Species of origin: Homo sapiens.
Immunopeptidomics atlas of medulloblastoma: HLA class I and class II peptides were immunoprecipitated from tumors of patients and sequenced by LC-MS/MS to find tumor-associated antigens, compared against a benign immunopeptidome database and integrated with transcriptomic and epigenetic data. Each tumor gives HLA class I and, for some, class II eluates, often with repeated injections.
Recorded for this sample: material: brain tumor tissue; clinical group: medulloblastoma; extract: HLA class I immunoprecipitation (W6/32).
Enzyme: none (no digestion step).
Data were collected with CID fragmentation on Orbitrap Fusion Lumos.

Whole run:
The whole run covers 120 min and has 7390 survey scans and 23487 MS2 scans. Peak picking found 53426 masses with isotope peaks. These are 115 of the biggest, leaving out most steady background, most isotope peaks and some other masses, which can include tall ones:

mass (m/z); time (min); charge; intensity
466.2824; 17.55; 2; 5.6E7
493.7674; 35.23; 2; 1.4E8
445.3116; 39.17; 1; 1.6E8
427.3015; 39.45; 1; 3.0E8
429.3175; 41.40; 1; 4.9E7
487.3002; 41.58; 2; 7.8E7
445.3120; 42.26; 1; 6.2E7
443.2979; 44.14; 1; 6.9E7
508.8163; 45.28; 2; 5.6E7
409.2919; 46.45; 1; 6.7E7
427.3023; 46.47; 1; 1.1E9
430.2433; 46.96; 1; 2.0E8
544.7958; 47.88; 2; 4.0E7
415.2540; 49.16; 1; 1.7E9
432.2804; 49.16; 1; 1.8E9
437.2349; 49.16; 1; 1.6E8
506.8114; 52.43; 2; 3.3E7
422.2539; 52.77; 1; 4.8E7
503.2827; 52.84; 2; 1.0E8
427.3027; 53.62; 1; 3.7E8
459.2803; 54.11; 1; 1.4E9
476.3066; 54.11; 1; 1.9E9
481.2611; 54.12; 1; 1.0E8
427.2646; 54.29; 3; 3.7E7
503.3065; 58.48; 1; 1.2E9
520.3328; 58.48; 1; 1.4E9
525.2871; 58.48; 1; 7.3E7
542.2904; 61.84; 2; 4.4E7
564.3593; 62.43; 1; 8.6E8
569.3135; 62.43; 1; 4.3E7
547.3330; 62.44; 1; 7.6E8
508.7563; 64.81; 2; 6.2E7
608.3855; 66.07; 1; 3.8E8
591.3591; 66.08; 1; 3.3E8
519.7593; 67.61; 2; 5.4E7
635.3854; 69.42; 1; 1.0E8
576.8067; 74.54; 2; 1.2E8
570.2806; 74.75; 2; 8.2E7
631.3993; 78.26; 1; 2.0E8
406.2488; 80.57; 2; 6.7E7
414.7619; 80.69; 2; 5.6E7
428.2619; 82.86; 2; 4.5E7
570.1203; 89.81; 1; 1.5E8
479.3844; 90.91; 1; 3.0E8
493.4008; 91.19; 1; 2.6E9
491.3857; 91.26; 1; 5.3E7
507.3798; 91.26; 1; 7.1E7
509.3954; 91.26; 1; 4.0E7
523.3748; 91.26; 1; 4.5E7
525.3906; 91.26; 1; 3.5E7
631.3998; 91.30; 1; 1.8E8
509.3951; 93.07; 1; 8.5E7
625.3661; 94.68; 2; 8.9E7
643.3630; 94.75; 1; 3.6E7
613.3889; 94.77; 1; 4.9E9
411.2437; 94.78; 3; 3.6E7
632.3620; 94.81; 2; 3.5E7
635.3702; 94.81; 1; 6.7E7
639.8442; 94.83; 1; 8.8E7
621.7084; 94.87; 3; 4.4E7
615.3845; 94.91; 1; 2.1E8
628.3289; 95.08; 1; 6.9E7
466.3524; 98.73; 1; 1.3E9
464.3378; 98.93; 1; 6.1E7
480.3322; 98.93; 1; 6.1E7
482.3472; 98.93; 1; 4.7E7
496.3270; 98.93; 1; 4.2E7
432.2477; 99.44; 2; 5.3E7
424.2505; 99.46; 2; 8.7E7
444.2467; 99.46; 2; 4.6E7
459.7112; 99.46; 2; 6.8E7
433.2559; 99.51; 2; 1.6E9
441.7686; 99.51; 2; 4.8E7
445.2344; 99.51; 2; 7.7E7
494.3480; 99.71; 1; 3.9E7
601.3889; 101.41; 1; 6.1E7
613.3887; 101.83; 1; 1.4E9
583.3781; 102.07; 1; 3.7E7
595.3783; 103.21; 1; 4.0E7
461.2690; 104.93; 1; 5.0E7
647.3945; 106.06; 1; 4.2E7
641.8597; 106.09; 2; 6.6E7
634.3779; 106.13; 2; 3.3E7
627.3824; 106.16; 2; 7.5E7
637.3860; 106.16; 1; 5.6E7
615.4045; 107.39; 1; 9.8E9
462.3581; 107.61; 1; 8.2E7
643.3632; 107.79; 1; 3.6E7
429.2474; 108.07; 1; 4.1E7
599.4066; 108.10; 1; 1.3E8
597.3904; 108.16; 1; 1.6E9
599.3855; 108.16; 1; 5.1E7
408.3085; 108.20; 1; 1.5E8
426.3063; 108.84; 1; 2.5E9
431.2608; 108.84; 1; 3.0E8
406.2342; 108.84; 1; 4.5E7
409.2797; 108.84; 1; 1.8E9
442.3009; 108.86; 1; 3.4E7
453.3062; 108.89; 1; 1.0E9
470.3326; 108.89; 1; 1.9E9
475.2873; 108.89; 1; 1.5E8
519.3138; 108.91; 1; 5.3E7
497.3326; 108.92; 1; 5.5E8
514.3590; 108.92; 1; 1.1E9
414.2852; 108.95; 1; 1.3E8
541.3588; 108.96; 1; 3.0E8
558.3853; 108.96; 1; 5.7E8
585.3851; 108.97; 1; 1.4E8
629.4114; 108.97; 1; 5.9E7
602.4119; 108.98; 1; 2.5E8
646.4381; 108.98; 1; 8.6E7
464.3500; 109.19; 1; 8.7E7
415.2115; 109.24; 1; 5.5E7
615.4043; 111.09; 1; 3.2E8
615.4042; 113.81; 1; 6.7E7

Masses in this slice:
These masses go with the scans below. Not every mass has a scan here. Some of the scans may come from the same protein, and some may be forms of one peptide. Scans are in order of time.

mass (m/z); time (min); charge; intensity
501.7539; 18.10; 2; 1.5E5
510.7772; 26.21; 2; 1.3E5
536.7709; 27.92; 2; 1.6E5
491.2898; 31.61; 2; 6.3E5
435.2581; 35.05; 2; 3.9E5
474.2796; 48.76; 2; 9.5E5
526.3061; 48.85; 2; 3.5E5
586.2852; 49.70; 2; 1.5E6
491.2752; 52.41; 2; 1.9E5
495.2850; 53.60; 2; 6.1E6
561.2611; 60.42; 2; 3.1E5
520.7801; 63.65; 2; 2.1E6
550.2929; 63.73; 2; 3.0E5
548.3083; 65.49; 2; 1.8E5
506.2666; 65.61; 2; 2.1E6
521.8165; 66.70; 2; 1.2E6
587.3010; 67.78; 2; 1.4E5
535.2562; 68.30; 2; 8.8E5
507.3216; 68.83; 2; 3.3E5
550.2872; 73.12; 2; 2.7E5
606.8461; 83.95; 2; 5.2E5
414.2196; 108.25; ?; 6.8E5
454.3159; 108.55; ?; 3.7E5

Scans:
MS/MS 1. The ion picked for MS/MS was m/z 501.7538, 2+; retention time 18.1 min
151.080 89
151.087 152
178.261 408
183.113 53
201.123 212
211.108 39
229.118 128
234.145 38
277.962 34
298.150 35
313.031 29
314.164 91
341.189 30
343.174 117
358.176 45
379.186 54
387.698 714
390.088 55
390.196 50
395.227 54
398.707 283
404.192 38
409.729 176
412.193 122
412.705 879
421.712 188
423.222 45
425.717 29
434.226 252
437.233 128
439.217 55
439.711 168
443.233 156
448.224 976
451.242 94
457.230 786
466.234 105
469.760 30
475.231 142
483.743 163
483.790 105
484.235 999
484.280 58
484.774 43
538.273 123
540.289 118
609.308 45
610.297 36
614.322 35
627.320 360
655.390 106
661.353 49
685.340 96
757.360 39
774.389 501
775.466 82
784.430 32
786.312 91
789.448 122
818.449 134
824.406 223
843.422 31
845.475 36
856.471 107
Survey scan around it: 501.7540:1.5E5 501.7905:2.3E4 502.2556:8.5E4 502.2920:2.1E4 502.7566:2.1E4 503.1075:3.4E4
Sequence: EVFSKNHAA
ID confidence: 99%
From: Heat shock 70 kDa protein 4 (HSPA4, P34932)
Labelled peaks: [(201.12, "a2"), (211.11, "b2-H2O"), (229.12, "b2"), (298.15, "y3"), (314.16, "y6²⁺"), (358.18, "b3-H2O"), (379.19, "y7-NH3²⁺"), (387.70, "y7²⁺"), (412.19, "y4"), (412.71, "b7-H2O²⁺"), (421.71, "b7²⁺"), (437.23, "y8²⁺"), (448.22, "b8-H2O²⁺"), (451.24, "internal KNHA"), (457.23, "b8²⁺"), (540.29, "y5"), (609.31, "y6-H2O"), (610.30, "y6-NH3"), (627.32, "y6"), (757.36, "y7-NH3"), (774.39, "y7"), (824.41, "b7-H2O")]

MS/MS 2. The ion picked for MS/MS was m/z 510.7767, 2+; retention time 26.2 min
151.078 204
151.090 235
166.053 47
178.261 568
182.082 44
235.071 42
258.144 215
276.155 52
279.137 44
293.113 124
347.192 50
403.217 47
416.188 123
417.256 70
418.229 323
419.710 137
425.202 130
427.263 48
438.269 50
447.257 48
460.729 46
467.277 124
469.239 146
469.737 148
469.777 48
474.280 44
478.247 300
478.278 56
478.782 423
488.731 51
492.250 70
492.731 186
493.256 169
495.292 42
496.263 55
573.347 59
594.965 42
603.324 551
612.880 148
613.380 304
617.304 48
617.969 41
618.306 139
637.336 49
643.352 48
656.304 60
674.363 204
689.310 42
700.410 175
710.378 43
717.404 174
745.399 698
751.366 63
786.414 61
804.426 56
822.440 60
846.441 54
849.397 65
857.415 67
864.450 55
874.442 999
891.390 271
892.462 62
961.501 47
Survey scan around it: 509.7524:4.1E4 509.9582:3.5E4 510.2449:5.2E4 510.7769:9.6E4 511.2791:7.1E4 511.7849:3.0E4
Sequence: RIFGEAAEK
ID confidence: 99%
From: Neurofibromin (NF1, P21359)
Labelled peaks: [(258.14, "y2-H2O"), (276.16, "y2"), (347.19, "y3"), (417.26, "b3"), (418.23, "y4"), (474.28, "b4"), (603.32, "b5"), (674.36, "b6"), (717.40, "a7"), (745.40, "b7"), (751.37, "y7"), (846.44, "y8-H2O"), (857.42, "b8-NH3"), (864.45, "y8"), (874.44, "b8")]

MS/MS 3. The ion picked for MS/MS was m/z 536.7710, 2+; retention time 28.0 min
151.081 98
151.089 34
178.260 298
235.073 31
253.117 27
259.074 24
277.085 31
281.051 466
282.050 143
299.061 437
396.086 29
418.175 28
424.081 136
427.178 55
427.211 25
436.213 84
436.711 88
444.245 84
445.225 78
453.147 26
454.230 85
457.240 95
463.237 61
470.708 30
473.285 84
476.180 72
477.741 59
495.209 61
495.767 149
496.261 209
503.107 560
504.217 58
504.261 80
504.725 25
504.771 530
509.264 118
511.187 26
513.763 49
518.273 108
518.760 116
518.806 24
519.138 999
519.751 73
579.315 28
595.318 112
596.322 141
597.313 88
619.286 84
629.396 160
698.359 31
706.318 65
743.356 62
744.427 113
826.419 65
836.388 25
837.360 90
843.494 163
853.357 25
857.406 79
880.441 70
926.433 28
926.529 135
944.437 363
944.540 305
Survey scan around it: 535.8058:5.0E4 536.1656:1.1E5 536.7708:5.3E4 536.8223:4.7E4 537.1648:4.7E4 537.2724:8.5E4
Sequence: KSSKIM(ox)ESF
ID confidence: 90%
From: Sodium/potassium-transporting ATPase subunit alpha-1 (ATP1A1, P05023) (or a close relative)
Labelled peaks: [(253.12, "y2"), (445.23, "b8-H2O²⁺"), (454.23, "b8²⁺"), (504.77, "parent-CH4SO²⁺"), (511.19, "y4-H2O"), (857.41, "y7"), (880.44, "y8-CH4SO"), (926.43, "y8-H2O"), (944.44, "y8")]

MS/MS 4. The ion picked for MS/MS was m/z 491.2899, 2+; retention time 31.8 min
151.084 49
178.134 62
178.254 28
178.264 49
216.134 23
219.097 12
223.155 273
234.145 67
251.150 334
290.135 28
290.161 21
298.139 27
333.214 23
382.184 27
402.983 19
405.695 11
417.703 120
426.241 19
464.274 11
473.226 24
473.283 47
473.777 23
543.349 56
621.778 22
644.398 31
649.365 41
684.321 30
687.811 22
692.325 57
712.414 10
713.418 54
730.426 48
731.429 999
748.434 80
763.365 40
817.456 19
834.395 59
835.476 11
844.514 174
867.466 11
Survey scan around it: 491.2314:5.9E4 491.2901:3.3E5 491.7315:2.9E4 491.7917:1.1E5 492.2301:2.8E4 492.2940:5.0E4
Sequence: HISTPLVSK
ID confidence: 99%
From: E3 ubiquitin-protein ligase pellino homolog 3 (PELI3, Q8N2H9)
Labelled peaks: [(216.13, "y2-H2O"), (223.16, "a2"), (234.15, "y2"), (251.15, "b2"), (333.21, "y3"), (543.35, "y5"), (644.40, "y6"), (649.37, "b6"), (713.42, "y7-H2O"), (730.43, "b7-H2O"), (731.43, "y7"), (748.43, "b7"), (817.46, "b8-H2O"), (844.51, "y8")]

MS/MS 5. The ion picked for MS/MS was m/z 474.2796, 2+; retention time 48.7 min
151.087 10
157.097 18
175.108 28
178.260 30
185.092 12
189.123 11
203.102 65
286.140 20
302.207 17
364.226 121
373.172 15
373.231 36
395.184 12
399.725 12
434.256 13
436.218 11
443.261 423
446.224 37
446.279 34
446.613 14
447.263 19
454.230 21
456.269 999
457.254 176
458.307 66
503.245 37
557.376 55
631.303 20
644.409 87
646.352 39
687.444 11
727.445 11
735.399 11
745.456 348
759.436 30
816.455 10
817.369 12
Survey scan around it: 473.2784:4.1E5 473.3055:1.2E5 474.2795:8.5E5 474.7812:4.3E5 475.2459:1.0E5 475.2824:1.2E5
Sequence: TTTSVRIGL
ID confidence: 99%
From: Protein phosphatase EYA2 (EYA2, O00167)
Labelled peaks: [(175.11, "a2"), (185.09, "b2-H2O"), (189.12, "y2"), (203.10, "b2"), (286.14, "b3-H2O"), (302.21, "y3"), (364.23, "y7-H2O²⁺"), (373.17, "b4-H2O"), (373.23, "y7²⁺"), (399.73, "b8-H2O²⁺"), (458.31, "y4"), (557.38, "y5"), (644.41, "y6"), (646.35, "b6"), (727.45, "y7-H2O"), (745.46, "y7"), (759.44, "b7"), (816.46, "b8")]

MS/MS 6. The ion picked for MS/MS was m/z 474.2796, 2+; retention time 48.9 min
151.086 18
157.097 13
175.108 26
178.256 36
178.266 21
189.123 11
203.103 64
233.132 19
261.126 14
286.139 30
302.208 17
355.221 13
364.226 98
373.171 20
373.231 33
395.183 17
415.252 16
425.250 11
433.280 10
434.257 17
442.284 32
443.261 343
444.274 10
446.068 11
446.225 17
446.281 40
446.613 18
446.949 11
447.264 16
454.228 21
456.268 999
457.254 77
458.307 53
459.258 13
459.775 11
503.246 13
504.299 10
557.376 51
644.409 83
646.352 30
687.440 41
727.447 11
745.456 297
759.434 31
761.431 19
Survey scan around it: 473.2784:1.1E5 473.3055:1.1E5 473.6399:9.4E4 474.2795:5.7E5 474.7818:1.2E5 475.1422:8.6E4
Same precursor as scan 5 and at about the same time. Recurring here: that scan's b7, y2, y3, y4, y5, y6, y7 and y7²⁺.
Sequence: TTTSVRIGL
ID confidence: 99%
From: Protein phosphatase EYA2 (EYA2, O00167)
Labelled peaks: [(175.11, "a2"), (189.12, "y2"), (203.10, "b2"), (286.14, "b3-H2O"), (302.21, "y3"), (364.23, "y7-H2O²⁺"), (373.17, "b4-H2O"), (373.23, "y7²⁺"), (458.31, "y4"), (557.38, "y5"), (644.41, "y6"), (646.35, "b6"), (727.45, "y7-H2O"), (745.46, "y7"), (759.43, "b7")]

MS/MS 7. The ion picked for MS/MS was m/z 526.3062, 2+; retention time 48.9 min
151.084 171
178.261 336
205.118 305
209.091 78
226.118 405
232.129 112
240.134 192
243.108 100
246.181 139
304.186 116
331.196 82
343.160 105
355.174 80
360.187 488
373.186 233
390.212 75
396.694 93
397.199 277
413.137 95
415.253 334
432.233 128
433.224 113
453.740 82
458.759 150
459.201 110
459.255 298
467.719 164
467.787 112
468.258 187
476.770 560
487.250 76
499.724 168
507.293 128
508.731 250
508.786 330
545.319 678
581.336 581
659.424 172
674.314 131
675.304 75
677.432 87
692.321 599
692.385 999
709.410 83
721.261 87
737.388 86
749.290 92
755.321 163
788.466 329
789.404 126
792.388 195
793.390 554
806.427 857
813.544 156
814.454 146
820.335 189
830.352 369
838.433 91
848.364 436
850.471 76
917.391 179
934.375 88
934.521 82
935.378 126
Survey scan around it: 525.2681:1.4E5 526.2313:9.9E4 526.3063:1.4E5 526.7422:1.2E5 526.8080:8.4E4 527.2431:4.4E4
Sequence: GRAFLFNKV
ID confidence: 99%
From: Protein yippee-like 5 (YPEL5, P62699)
Labelled peaks: [(246.18, "y2"), (390.21, "internal FNK"), (432.23, "b4"), (458.76, "b8-H2O²⁺"), (459.26, "b8-NH3²⁺"), (507.29, "y4"), (545.32, "b5"), (692.39, "b6"), (789.40, "b7-NH3"), (806.43, "b7"), (934.52, "b8")]

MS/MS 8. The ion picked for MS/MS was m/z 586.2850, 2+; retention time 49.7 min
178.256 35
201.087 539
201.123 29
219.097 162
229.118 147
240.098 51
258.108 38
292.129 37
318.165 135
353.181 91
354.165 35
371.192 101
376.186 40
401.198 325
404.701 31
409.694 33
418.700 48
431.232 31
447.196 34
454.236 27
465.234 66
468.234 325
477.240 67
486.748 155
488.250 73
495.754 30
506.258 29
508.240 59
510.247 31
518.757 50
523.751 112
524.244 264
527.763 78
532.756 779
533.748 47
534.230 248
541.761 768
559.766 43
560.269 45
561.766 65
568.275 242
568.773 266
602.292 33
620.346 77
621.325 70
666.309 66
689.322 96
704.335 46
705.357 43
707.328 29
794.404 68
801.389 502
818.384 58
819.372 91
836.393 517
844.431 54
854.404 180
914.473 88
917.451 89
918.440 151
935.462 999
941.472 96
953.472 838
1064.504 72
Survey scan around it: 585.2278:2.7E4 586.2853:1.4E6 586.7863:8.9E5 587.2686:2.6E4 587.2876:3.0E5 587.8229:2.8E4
Sequence: ETFKNSFVEA
ID confidence: 99%
From: All-trans-retinol 13,14-reductase (RETSAT, Q6NUM9)
Labelled peaks: [(201.09, "y2-H2O"), (201.12, "internal VE-CO"), (219.10, "y2"), (229.12, "internal VE"), (318.17, "y3"), (376.19, "internal FVE"), (418.70, "b7-H2O²⁺"), (465.23, "y4"), (468.23, "b8-H2O²⁺"), (477.24, "b8²⁺"), (488.25, "b4-H2O"), (506.26, "b4"), (532.76, "b9-H2O²⁺"), (541.76, "b9²⁺"), (602.29, "b5-H2O"), (666.31, "y6"), (689.32, "b6-H2O"), (794.40, "y7"), (836.39, "b7-H2O"), (854.40, "b7"), (935.46, "b8-H2O"), (941.47, "y8"), (953.47, "b8"), (1064.50, "b9-H2O")]
Probable second peptide in the scan: QELPGLSHQY (2+), giving b2 258.11, b3 371.19, y3 447.20, y4 534.23, y6 704.34, y7 801.39, y8 914.47

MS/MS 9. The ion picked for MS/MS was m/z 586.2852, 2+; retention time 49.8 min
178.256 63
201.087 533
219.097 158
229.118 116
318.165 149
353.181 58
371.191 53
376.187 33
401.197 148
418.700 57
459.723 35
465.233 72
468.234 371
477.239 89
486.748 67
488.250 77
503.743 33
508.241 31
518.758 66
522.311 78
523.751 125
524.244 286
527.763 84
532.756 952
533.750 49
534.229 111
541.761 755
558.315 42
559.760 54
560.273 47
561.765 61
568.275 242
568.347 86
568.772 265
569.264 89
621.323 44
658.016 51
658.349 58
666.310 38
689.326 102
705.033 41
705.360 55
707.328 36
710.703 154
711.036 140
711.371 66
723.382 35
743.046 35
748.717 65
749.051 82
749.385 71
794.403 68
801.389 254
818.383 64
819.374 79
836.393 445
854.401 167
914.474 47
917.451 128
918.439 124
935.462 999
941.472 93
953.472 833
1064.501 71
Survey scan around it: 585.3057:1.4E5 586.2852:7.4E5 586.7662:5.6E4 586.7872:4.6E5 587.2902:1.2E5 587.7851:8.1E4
The same precursor as scan 8 and at about the same time. Shared peaks include that scan's b8²⁺, b9²⁺, y2, y3, y4, y6, y7 and y8.
Sequence: ETFKNSFVEA
ID confidence: 99%
From: All-trans-retinol 13,14-reductase (RETSAT, Q6NUM9)
Labelled peaks: [(201.09, "y2-H2O"), (219.10, "y2"), (229.12, "internal VE"), (318.17, "y3"), (376.19, "internal FVE"), (418.70, "b7-H2O²⁺"), (465.23, "y4"), (468.23, "b8-H2O²⁺"), (477.24, "b8²⁺"), (488.25, "b4-H2O"), (532.76, "b9-H2O²⁺"), (541.76, "b9²⁺"), (666.31, "y6"), (689.33, "b6-H2O"), (707.33, "b6"), (794.40, "y7"), (836.39, "b7-H2O"), (854.40, "b7"), (935.46, "b8-H2O"), (941.47, "y8"), (953.47, "b8"), (1064.50, "b9-H2O")]
Probable second peptide in the scan: QELPGLSHQY (2+), giving b3 371.19, y4 534.23, y7 801.39, y8 914.47

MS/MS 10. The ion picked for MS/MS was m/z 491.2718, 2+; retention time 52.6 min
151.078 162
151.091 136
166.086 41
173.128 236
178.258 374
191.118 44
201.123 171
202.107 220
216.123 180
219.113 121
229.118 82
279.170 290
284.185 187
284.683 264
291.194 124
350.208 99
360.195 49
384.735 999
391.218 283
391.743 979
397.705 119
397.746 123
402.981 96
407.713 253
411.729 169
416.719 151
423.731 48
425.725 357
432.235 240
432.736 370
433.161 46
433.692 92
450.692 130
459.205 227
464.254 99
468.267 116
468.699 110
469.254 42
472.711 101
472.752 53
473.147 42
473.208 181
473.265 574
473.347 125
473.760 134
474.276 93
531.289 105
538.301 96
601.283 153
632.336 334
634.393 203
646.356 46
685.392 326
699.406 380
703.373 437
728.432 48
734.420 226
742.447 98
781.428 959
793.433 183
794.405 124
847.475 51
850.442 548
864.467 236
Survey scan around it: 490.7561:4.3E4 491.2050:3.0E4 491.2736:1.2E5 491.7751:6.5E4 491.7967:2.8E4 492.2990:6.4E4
Sequence: SLSRSTAFL
ID confidence: 85%
Also possible: anything else - 15%
From: Regenerating islet-derived protein 3-alpha (REG3A, Q06141)
Labelled peaks: [(173.13, "a2"), (201.12, "b2"), (279.17, "y2"), (350.21, "y3"), (391.22, "y7²⁺"), (416.72, "b8-H2O²⁺"), (425.73, "b8²⁺"), (531.29, "b5"), (632.34, "b6"), (703.37, "b7"), (850.44, "b8")]

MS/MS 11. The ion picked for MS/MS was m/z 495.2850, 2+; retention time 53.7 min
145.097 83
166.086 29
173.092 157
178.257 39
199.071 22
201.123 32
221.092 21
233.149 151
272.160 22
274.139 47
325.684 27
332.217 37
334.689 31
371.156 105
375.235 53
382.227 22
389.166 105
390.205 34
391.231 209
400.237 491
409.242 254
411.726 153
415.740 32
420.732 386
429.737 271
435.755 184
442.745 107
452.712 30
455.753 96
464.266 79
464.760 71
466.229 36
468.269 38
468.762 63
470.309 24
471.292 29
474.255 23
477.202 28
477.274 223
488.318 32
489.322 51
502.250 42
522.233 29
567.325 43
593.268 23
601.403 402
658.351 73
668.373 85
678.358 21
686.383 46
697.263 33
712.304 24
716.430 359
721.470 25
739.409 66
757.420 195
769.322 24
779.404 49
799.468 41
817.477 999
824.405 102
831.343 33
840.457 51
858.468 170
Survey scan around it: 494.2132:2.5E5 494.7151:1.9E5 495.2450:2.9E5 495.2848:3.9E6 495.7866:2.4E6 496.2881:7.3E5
Sequence: TATDIRVTL
ID confidence: 99%
From: Laminin subunit gamma-1 (LAMC1, P11047)
Labelled peaks: [(145.10, "a2"), (173.09, "b2"), (201.12, "internal VT"), (233.15, "y2"), (274.14, "b3"), (332.22, "y3"), (371.16, "b4-H2O"), (389.17, "b4"), (400.24, "y7-H2O²⁺"), (409.24, "y7²⁺"), (420.73, "b8-H2O²⁺"), (429.74, "b8²⁺"), (435.76, "y8-H2O²⁺"), (470.31, "y4-H2O"), (471.29, "y4-NH3"), (474.26, "a5"), (488.32, "y4"), (502.25, "b5"), (601.40, "y5"), (658.35, "b6"), (716.43, "y6"), (739.41, "b7-H2O"), (757.42, "b7"), (799.47, "y7-H2O"), (817.48, "y7"), (840.46, "b8-H2O"), (858.47, "b8")]

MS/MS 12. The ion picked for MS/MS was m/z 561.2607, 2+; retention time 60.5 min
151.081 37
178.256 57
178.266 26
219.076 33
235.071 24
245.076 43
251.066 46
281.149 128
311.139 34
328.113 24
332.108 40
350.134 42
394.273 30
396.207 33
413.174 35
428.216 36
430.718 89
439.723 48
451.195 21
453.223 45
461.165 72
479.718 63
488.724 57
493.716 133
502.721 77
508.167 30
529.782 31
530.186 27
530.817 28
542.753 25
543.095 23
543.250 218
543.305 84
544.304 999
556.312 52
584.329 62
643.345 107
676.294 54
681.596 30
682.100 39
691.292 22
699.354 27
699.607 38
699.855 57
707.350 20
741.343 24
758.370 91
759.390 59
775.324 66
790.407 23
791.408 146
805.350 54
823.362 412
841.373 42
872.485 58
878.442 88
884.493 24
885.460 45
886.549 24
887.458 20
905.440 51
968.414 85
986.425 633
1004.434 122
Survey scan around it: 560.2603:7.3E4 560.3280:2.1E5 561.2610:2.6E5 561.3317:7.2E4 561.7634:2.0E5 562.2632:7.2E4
Sequence: ESFDSKFYV
ID confidence: 99%
From: Threonylcarbamoyladenosine tRNA methylthiotransferase (CDKAL1, Q5VV42)
Labelled peaks: [(281.15, "y2"), (350.13, "internal SFD"), (428.22, "y3"), (453.22, "y7²⁺"), (461.17, "b4-H2O"), (493.72, "b8-H2O²⁺"), (502.72, "b8²⁺"), (556.31, "y4"), (643.35, "y5"), (676.29, "b6-H2O"), (741.34, "y6-NH3"), (758.37, "y6"), (823.36, "b7-H2O"), (841.37, "b7"), (905.44, "y7"), (986.43, "b8-H2O"), (1004.43, "b8")]

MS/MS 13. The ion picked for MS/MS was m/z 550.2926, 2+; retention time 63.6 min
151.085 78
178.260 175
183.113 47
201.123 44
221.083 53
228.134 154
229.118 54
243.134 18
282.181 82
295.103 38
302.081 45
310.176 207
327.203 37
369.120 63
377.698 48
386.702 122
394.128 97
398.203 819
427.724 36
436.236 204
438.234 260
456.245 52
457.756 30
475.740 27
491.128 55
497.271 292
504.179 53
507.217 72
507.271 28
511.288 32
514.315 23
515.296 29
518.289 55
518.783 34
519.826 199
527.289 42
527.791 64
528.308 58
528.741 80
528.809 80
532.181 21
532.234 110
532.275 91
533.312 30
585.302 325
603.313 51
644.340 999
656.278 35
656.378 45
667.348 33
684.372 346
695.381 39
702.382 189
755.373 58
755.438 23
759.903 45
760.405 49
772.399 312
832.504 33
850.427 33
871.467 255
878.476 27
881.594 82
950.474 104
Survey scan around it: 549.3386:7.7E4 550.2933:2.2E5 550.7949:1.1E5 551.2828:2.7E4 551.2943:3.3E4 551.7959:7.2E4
Sequence: EVVQFVHEL
ID confidence: 99%
From: S-adenosyl-L-methionine-dependent tRNA 4-demethylwyosine synthase TYW1 (TYW1, Q9NV66)
Labelled peaks: [(201.12, "a2"), (228.13, "internal VQ"), (229.12, "b2"), (243.13, "y2-H2O"), (310.18, "b3-H2O"), (327.20, "internal VVQ"), (377.70, "y6-H2O²⁺"), (386.70, "y6²⁺"), (398.20, "y3"), (427.72, "y7-NH3²⁺"), (436.24, "y7²⁺"), (438.23, "b4-H2O"), (456.25, "b4"), (475.74, "b8-H2O²⁺"), (497.27, "y4"), (585.30, "b5-H2O"), (603.31, "b5"), (644.34, "y5"), (684.37, "b6-H2O"), (702.38, "b6"), (755.37, "y6-NH3"), (772.40, "y6"), (871.47, "y7"), (950.47, "b8-H2O")]

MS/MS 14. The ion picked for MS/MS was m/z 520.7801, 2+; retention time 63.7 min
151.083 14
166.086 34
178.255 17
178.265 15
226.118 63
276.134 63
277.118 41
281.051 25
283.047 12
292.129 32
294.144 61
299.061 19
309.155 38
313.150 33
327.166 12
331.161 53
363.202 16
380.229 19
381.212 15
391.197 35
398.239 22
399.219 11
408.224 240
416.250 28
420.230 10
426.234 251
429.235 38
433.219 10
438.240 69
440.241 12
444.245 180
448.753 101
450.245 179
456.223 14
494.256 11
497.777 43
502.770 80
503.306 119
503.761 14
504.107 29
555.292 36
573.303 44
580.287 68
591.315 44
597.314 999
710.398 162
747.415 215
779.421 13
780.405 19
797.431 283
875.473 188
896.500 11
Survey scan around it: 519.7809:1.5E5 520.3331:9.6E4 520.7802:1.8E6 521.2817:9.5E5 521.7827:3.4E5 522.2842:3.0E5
Sequence: GSVSIFRQF
ID confidence: 99%
From: Kelch-like protein 21 (KLHL21, Q9UJP4)
Labelled peaks: [(166.09, "y1"), (226.12, "b3-H2O"), (276.13, "y2-H2O"), (277.12, "y2-NH3"), (294.14, "y2"), (313.15, "b4-H2O"), (331.16, "b4"), (399.22, "y6²⁺"), (416.25, "a5"), (426.23, "b5-H2O"), (429.24, "b8-H2O²⁺"), (433.22, "y3-NH3"), (438.24, "b8²⁺"), (440.24, "y7-NH3²⁺"), (444.25, "b5"), (448.75, "y7²⁺"), (450.25, "y3"), (573.30, "b6-H2O"), (580.29, "y4-NH3"), (591.32, "b6"), (597.31, "y4"), (710.40, "y5"), (747.42, "b7"), (779.42, "y6-H2O"), (780.41, "y6-NH3"), (797.43, "y6"), (875.47, "b8"), (896.50, "y7")]

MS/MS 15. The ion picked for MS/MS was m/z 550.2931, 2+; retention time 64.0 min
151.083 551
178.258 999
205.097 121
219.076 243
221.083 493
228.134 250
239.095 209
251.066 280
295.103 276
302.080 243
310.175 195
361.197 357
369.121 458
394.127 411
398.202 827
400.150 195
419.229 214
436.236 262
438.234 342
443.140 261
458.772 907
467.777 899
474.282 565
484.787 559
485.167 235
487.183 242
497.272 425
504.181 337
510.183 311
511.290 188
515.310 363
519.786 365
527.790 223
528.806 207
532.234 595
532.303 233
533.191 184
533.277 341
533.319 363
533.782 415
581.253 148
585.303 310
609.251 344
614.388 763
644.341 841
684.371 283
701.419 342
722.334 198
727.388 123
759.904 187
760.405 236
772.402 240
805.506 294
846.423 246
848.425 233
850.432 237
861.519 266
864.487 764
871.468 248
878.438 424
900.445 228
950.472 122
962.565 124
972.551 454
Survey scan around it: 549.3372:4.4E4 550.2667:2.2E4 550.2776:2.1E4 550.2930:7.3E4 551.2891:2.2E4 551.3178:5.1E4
Same precursor as scan 13 and at about the same time. Recurring here: scan 13's y3, y4, y5, y6, y7 and y7²⁺.
Sequence: EVVQFVHEL
ID confidence: 99%
From: S-adenosyl-L-methionine-dependent tRNA 4-demethylwyosine synthase TYW1 (TYW1, Q9NV66)
Labelled peaks: [(310.18, "b3-H2O"), (398.20, "y3"), (436.24, "y7²⁺"), (438.23, "b4-H2O"), (497.27, "y4"), (585.30, "b5-H2O"), (644.34, "y5"), (684.37, "b6-H2O"), (772.40, "y6"), (871.47, "y7"), (950.47, "b8-H2O")]

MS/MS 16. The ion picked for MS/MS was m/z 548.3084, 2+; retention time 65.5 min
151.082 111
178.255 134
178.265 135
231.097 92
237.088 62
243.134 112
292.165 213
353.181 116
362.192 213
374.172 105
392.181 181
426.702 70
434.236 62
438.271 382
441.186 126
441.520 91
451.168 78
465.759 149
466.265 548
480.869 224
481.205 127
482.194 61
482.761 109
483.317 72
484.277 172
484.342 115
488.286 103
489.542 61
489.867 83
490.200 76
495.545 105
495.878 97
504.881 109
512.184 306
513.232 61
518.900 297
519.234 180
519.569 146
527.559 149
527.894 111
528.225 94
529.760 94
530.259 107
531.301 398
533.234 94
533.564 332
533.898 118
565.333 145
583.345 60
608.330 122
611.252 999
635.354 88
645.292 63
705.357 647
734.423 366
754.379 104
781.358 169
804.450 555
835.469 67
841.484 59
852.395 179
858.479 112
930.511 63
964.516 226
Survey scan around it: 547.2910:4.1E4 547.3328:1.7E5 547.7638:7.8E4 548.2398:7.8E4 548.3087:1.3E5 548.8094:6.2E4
Sequence: YKPVFVTEI
ID confidence: 99%
From: Staphylococcal nuclease domain-containing protein 1 (SND1, Q7KZF4)
Labelled peaks: [(243.13, "y2-H2O"), (292.17, "b2"), (362.19, "y3"), (482.76, "b8²⁺"), (488.29, "b4"), (608.33, "y5"), (635.35, "b5"), (734.42, "b6"), (804.45, "y7"), (835.47, "b7"), (964.52, "b8")]

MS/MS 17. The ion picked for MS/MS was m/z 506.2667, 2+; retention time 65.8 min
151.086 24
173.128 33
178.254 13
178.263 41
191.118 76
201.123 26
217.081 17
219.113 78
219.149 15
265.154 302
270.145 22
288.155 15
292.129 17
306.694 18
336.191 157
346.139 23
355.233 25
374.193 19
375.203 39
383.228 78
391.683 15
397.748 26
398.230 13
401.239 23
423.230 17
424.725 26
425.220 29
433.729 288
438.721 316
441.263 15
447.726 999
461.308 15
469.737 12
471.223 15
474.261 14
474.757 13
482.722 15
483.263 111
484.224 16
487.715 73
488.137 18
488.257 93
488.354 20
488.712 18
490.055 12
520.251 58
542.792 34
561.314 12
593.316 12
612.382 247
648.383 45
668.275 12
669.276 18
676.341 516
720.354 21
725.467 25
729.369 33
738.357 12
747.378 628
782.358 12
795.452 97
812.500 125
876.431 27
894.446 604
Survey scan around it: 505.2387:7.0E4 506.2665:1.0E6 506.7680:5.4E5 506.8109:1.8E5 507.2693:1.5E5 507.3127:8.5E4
Sequence: DTFRGVAFV
ID confidence: 99%
From: Phosphoribosylformylglycinamidine synthase (PFAS, O15067)
Labelled peaks: [(191.12, "internal AF-CO"), (217.08, "b2"), (219.11, "internal AF"), (265.15, "y2"), (336.19, "y3"), (346.14, "b3-H2O"), (374.19, "b7²⁺"), (375.20, "internal GVAF"), (398.23, "y7²⁺"), (438.72, "b8-H2O²⁺"), (447.73, "b8²⁺"), (520.25, "b4"), (648.38, "y6"), (676.34, "b6"), (729.37, "b7-H2O"), (747.38, "b7"), (795.45, "y7"), (876.43, "b8-H2O"), (894.45, "b8")]

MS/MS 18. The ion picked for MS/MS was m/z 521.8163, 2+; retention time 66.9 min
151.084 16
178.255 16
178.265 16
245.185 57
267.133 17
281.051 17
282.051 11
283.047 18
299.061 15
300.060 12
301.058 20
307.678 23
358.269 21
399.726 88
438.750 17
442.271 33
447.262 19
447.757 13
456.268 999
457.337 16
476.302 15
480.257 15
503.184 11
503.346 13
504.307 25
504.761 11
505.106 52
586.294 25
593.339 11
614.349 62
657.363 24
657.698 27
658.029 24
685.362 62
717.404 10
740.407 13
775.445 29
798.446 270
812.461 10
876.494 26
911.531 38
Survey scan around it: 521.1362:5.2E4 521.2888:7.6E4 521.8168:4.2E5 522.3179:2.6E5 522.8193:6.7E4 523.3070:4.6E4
Sequence: NRTDVVLIL
ID confidence: 95%
From: Death-associated protein kinase 2 (DAPK2, Q9UIK4)
Labelled peaks: [(245.19, "y2"), (358.27, "y3"), (399.73, "b7²⁺"), (447.26, "b8-H2O²⁺"), (447.76, "b8-NH3²⁺"), (456.27, "b8²⁺"), (457.34, "y4"), (586.29, "b5"), (657.36, "a6"), (685.36, "b6"), (798.45, "b7"), (911.53, "b8")]
Probable second peptide in the scan: TSLFIARSF (2+), giving y4 480.26, y5 593.34, y6 740.41, b8 876.49

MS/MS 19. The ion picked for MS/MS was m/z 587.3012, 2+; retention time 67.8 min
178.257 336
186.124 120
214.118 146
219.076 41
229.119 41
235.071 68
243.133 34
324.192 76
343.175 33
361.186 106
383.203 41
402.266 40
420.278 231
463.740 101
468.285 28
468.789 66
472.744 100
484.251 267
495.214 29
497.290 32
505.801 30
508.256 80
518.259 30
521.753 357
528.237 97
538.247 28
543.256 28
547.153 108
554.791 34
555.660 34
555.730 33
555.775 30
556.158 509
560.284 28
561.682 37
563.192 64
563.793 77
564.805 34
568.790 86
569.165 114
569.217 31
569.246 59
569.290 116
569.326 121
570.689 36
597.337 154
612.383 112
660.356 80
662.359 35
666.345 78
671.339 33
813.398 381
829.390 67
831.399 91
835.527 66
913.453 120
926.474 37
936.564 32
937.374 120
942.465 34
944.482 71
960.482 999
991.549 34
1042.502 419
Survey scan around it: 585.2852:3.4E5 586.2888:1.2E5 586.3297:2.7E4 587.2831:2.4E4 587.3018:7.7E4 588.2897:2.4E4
Sequence: NVFFKNYEI
ID confidence: 99%
From: Actin-related protein 2/3 complex subunit 3 (ARPC3, O15145)
Labelled peaks: [(186.12, "a2"), (214.12, "b2"), (243.13, "y2-H2O"), (343.18, "b3-H2O"), (361.19, "b3"), (508.26, "b4"), (521.75, "b8²⁺"), (538.25, "y4"), (666.35, "y5"), (913.45, "b7"), (942.47, "y7-H2O"), (960.48, "y7"), (1042.50, "b8")]

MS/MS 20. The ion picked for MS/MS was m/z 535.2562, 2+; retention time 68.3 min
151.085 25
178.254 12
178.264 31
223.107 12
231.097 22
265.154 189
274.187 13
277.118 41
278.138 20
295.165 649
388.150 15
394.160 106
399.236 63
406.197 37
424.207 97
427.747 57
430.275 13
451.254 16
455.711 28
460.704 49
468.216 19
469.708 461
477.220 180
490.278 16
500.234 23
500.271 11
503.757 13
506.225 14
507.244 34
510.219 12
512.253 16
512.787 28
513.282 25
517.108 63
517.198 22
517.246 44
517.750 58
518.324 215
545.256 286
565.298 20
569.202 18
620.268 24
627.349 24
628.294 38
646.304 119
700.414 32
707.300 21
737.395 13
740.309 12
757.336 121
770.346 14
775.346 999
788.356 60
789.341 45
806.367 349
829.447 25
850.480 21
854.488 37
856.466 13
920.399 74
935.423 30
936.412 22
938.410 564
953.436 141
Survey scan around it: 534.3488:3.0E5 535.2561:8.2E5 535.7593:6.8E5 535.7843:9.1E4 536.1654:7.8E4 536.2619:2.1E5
Sequence: QTSDITEYL
ID confidence: 85%
Also possible: TSGDLATEYL - 10%
From: General transcription and DNA repair factor IIH helicase/translocase subunit XPB (ERCC3, P19447)
Labelled peaks for the first candidate: [(295.17, "y2"), (394.16, "internal TEY"), (406.20, "y3-H2O"), (424.21, "y3"), (507.24, "y4-H2O"), (545.26, "b5"), (628.29, "b6-H2O"), (646.30, "b6"), (757.34, "b7-H2O"), (775.35, "b7"), (920.40, "b8-H2O"), (938.41, "b8")]
Probable second peptide in the scan: ETFQNSVFV (2+), giving b2 231.10, y2 265.15, y4 451.25, b4 506.23, y5 565.30, b5 620.27, b6 707.30, b7 806.37, b8 953.44

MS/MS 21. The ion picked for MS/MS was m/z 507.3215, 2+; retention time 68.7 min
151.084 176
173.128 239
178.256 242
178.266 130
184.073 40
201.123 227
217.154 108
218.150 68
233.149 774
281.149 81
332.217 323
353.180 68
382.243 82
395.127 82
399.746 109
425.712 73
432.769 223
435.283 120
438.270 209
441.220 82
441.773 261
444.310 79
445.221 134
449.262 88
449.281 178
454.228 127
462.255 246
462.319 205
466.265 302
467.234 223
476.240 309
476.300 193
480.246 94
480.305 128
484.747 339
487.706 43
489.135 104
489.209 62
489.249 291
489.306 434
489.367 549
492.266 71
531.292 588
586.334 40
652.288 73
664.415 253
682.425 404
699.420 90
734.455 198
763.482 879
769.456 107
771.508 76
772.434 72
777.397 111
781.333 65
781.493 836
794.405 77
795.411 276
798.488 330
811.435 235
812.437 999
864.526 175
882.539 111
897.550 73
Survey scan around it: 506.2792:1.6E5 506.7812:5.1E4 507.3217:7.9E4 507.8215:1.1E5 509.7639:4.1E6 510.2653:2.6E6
Sequence: ELARVLVTL
ID confidence: 98%
From: Neurofibromin (NF1, P21359)
Labelled peaks: [(233.15, "y2"), (332.22, "y3"), (382.24, "b7-H2O²⁺"), (432.77, "b8-H2O²⁺"), (441.77, "b8²⁺"), (664.42, "b6-H2O"), (682.43, "b6"), (763.48, "b7-H2O"), (771.51, "y7"), (781.49, "b7"), (864.53, "b8-H2O"), (882.54, "b8")]

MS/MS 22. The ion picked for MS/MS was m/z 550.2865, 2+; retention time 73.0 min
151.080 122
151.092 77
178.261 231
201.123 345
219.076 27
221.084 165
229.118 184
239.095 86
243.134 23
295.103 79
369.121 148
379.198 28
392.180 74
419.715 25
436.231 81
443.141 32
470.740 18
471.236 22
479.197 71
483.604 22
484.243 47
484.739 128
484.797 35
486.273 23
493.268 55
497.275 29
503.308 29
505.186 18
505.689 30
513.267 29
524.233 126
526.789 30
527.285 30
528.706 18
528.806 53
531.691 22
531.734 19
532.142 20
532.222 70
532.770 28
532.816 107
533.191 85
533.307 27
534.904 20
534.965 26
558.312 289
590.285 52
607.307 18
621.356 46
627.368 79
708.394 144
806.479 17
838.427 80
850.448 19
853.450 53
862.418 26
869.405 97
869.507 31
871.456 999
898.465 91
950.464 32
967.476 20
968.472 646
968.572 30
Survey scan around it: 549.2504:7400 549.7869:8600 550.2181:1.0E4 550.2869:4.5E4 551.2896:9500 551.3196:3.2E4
Sequence: DIYSKFDVI
ID confidence: 99%
From: 5'-AMP-activated protein kinase subunit gamma-1 (PRKAG1, P54619) (or a close relative)
Labelled peaks: [(201.12, "a2"), (229.12, "b2"), (379.20, "internal YSK"), (392.18, "b3"), (436.23, "y7²⁺"), (484.74, "b8²⁺"), (493.27, "y4"), (590.29, "b5-NH3"), (607.31, "b5"), (621.36, "y5"), (708.39, "y6"), (853.45, "y7-H2O"), (869.41, "b7"), (871.46, "y7"), (950.46, "b8-H2O"), (968.47, "b8")]

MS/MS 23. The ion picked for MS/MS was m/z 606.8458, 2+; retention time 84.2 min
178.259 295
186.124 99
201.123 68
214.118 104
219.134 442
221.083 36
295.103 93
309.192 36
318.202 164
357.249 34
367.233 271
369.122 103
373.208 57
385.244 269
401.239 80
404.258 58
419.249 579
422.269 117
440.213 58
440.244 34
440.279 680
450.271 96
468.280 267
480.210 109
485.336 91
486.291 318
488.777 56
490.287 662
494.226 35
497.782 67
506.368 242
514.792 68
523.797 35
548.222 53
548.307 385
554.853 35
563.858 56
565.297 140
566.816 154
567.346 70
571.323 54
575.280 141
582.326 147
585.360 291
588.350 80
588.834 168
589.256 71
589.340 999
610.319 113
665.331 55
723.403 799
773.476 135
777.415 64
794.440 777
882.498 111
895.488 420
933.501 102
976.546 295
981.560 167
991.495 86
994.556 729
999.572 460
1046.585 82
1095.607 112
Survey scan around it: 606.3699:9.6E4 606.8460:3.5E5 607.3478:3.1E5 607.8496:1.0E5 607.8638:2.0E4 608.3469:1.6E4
Sequence: NVPEGLLATVTV
ID confidence: 99%
From: Sodium/potassium-transporting ATPase subunit alpha-1 (ATP1A1, P05023) (or a close relative)
Labelled peaks: [(186.12, "a2"), (201.12, "y2-H2O"), (214.12, "b2"), (219.13, "y2"), (318.20, "y3"), (373.21, "internal ATVT"), (385.24, "internal LATV"), (401.24, "y4-H2O"), (419.25, "y4"), (440.21, "b4"), (480.21, "b5-NH3"), (490.29, "y5"), (582.33, "a6"), (585.36, "y6-H2O"), (610.32, "b6"), (723.40, "b7"), (773.48, "y8"), (777.42, "b8-NH3"), (794.44, "b8"), (895.49, "b9"), (976.55, "b10-H2O"), (981.56, "y10-H2O"), (994.56, "b10"), (999.57, "y10"), (1095.61, "b11")]

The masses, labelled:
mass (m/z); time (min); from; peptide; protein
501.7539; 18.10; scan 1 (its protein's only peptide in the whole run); EVFSKNHAA; HSPA4 (rests on one peptide)
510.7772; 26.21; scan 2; RIFGEAAEK; NF1
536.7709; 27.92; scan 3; KSSKIM(ox)ESF; ATP1A1 (or a close relative)
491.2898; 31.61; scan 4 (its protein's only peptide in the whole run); HISTPLVSK; PELI3 (rests on one peptide)
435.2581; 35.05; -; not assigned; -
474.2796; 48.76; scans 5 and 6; TTTSVRIGL; EYA2
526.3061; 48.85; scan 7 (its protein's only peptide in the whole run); GRAFLFNKV; YPEL5 (rests on one peptide)
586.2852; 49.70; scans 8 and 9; ETFKNSFVEA; RETSAT
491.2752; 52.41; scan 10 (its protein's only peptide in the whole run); SLSRSTAFL; REG3A (rests on one peptide)
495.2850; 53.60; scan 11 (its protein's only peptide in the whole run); TATDIRVTL; LAMC1 (rests on one peptide)
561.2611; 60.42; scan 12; ESFDSKFYV; CDKAL1
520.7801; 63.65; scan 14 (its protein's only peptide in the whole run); GSVSIFRQF; KLHL21 (rests on one peptide)
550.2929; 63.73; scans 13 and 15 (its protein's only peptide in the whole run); EVVQFVHEL; TYW1 (rests on one peptide)
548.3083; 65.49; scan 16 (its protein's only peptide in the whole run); YKPVFVTEI; SND1 (rests on one peptide)
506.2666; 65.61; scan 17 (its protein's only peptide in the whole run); DTFRGVAFV; PFAS (rests on one peptide)
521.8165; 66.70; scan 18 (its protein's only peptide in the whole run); NRTDVVLIL; DAPK2 (rests on one peptide)
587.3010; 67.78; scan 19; NVFFKNYEI; ARPC3
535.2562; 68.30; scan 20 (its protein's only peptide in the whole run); QTSDITEYL; ERCC3 (rests on one peptide)
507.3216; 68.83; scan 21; ELARVLVTL; NF1
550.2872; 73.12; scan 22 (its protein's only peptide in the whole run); DIYSKFDVI; PRKAG1 (or a close relative) (rests on one peptide)
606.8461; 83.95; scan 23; NVPEGLLATVTV; ATP1A1 (or a close relative)
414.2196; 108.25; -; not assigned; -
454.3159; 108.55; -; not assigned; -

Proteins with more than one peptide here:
- Scans 2 and 21: 2 peptides of Neurofibromin (NF1, P21359). These scans cover residues 69-77 and 1238-1246 of its 2839 residues.
- Scans 3 and 23: 2 peptides of Sodium/potassium-transporting ATPase subunit alpha-1 (ATP1A1, P05023). These scans cover residues 153-161 and 331-342 of its 1023 residues. Each could also come from a close relative.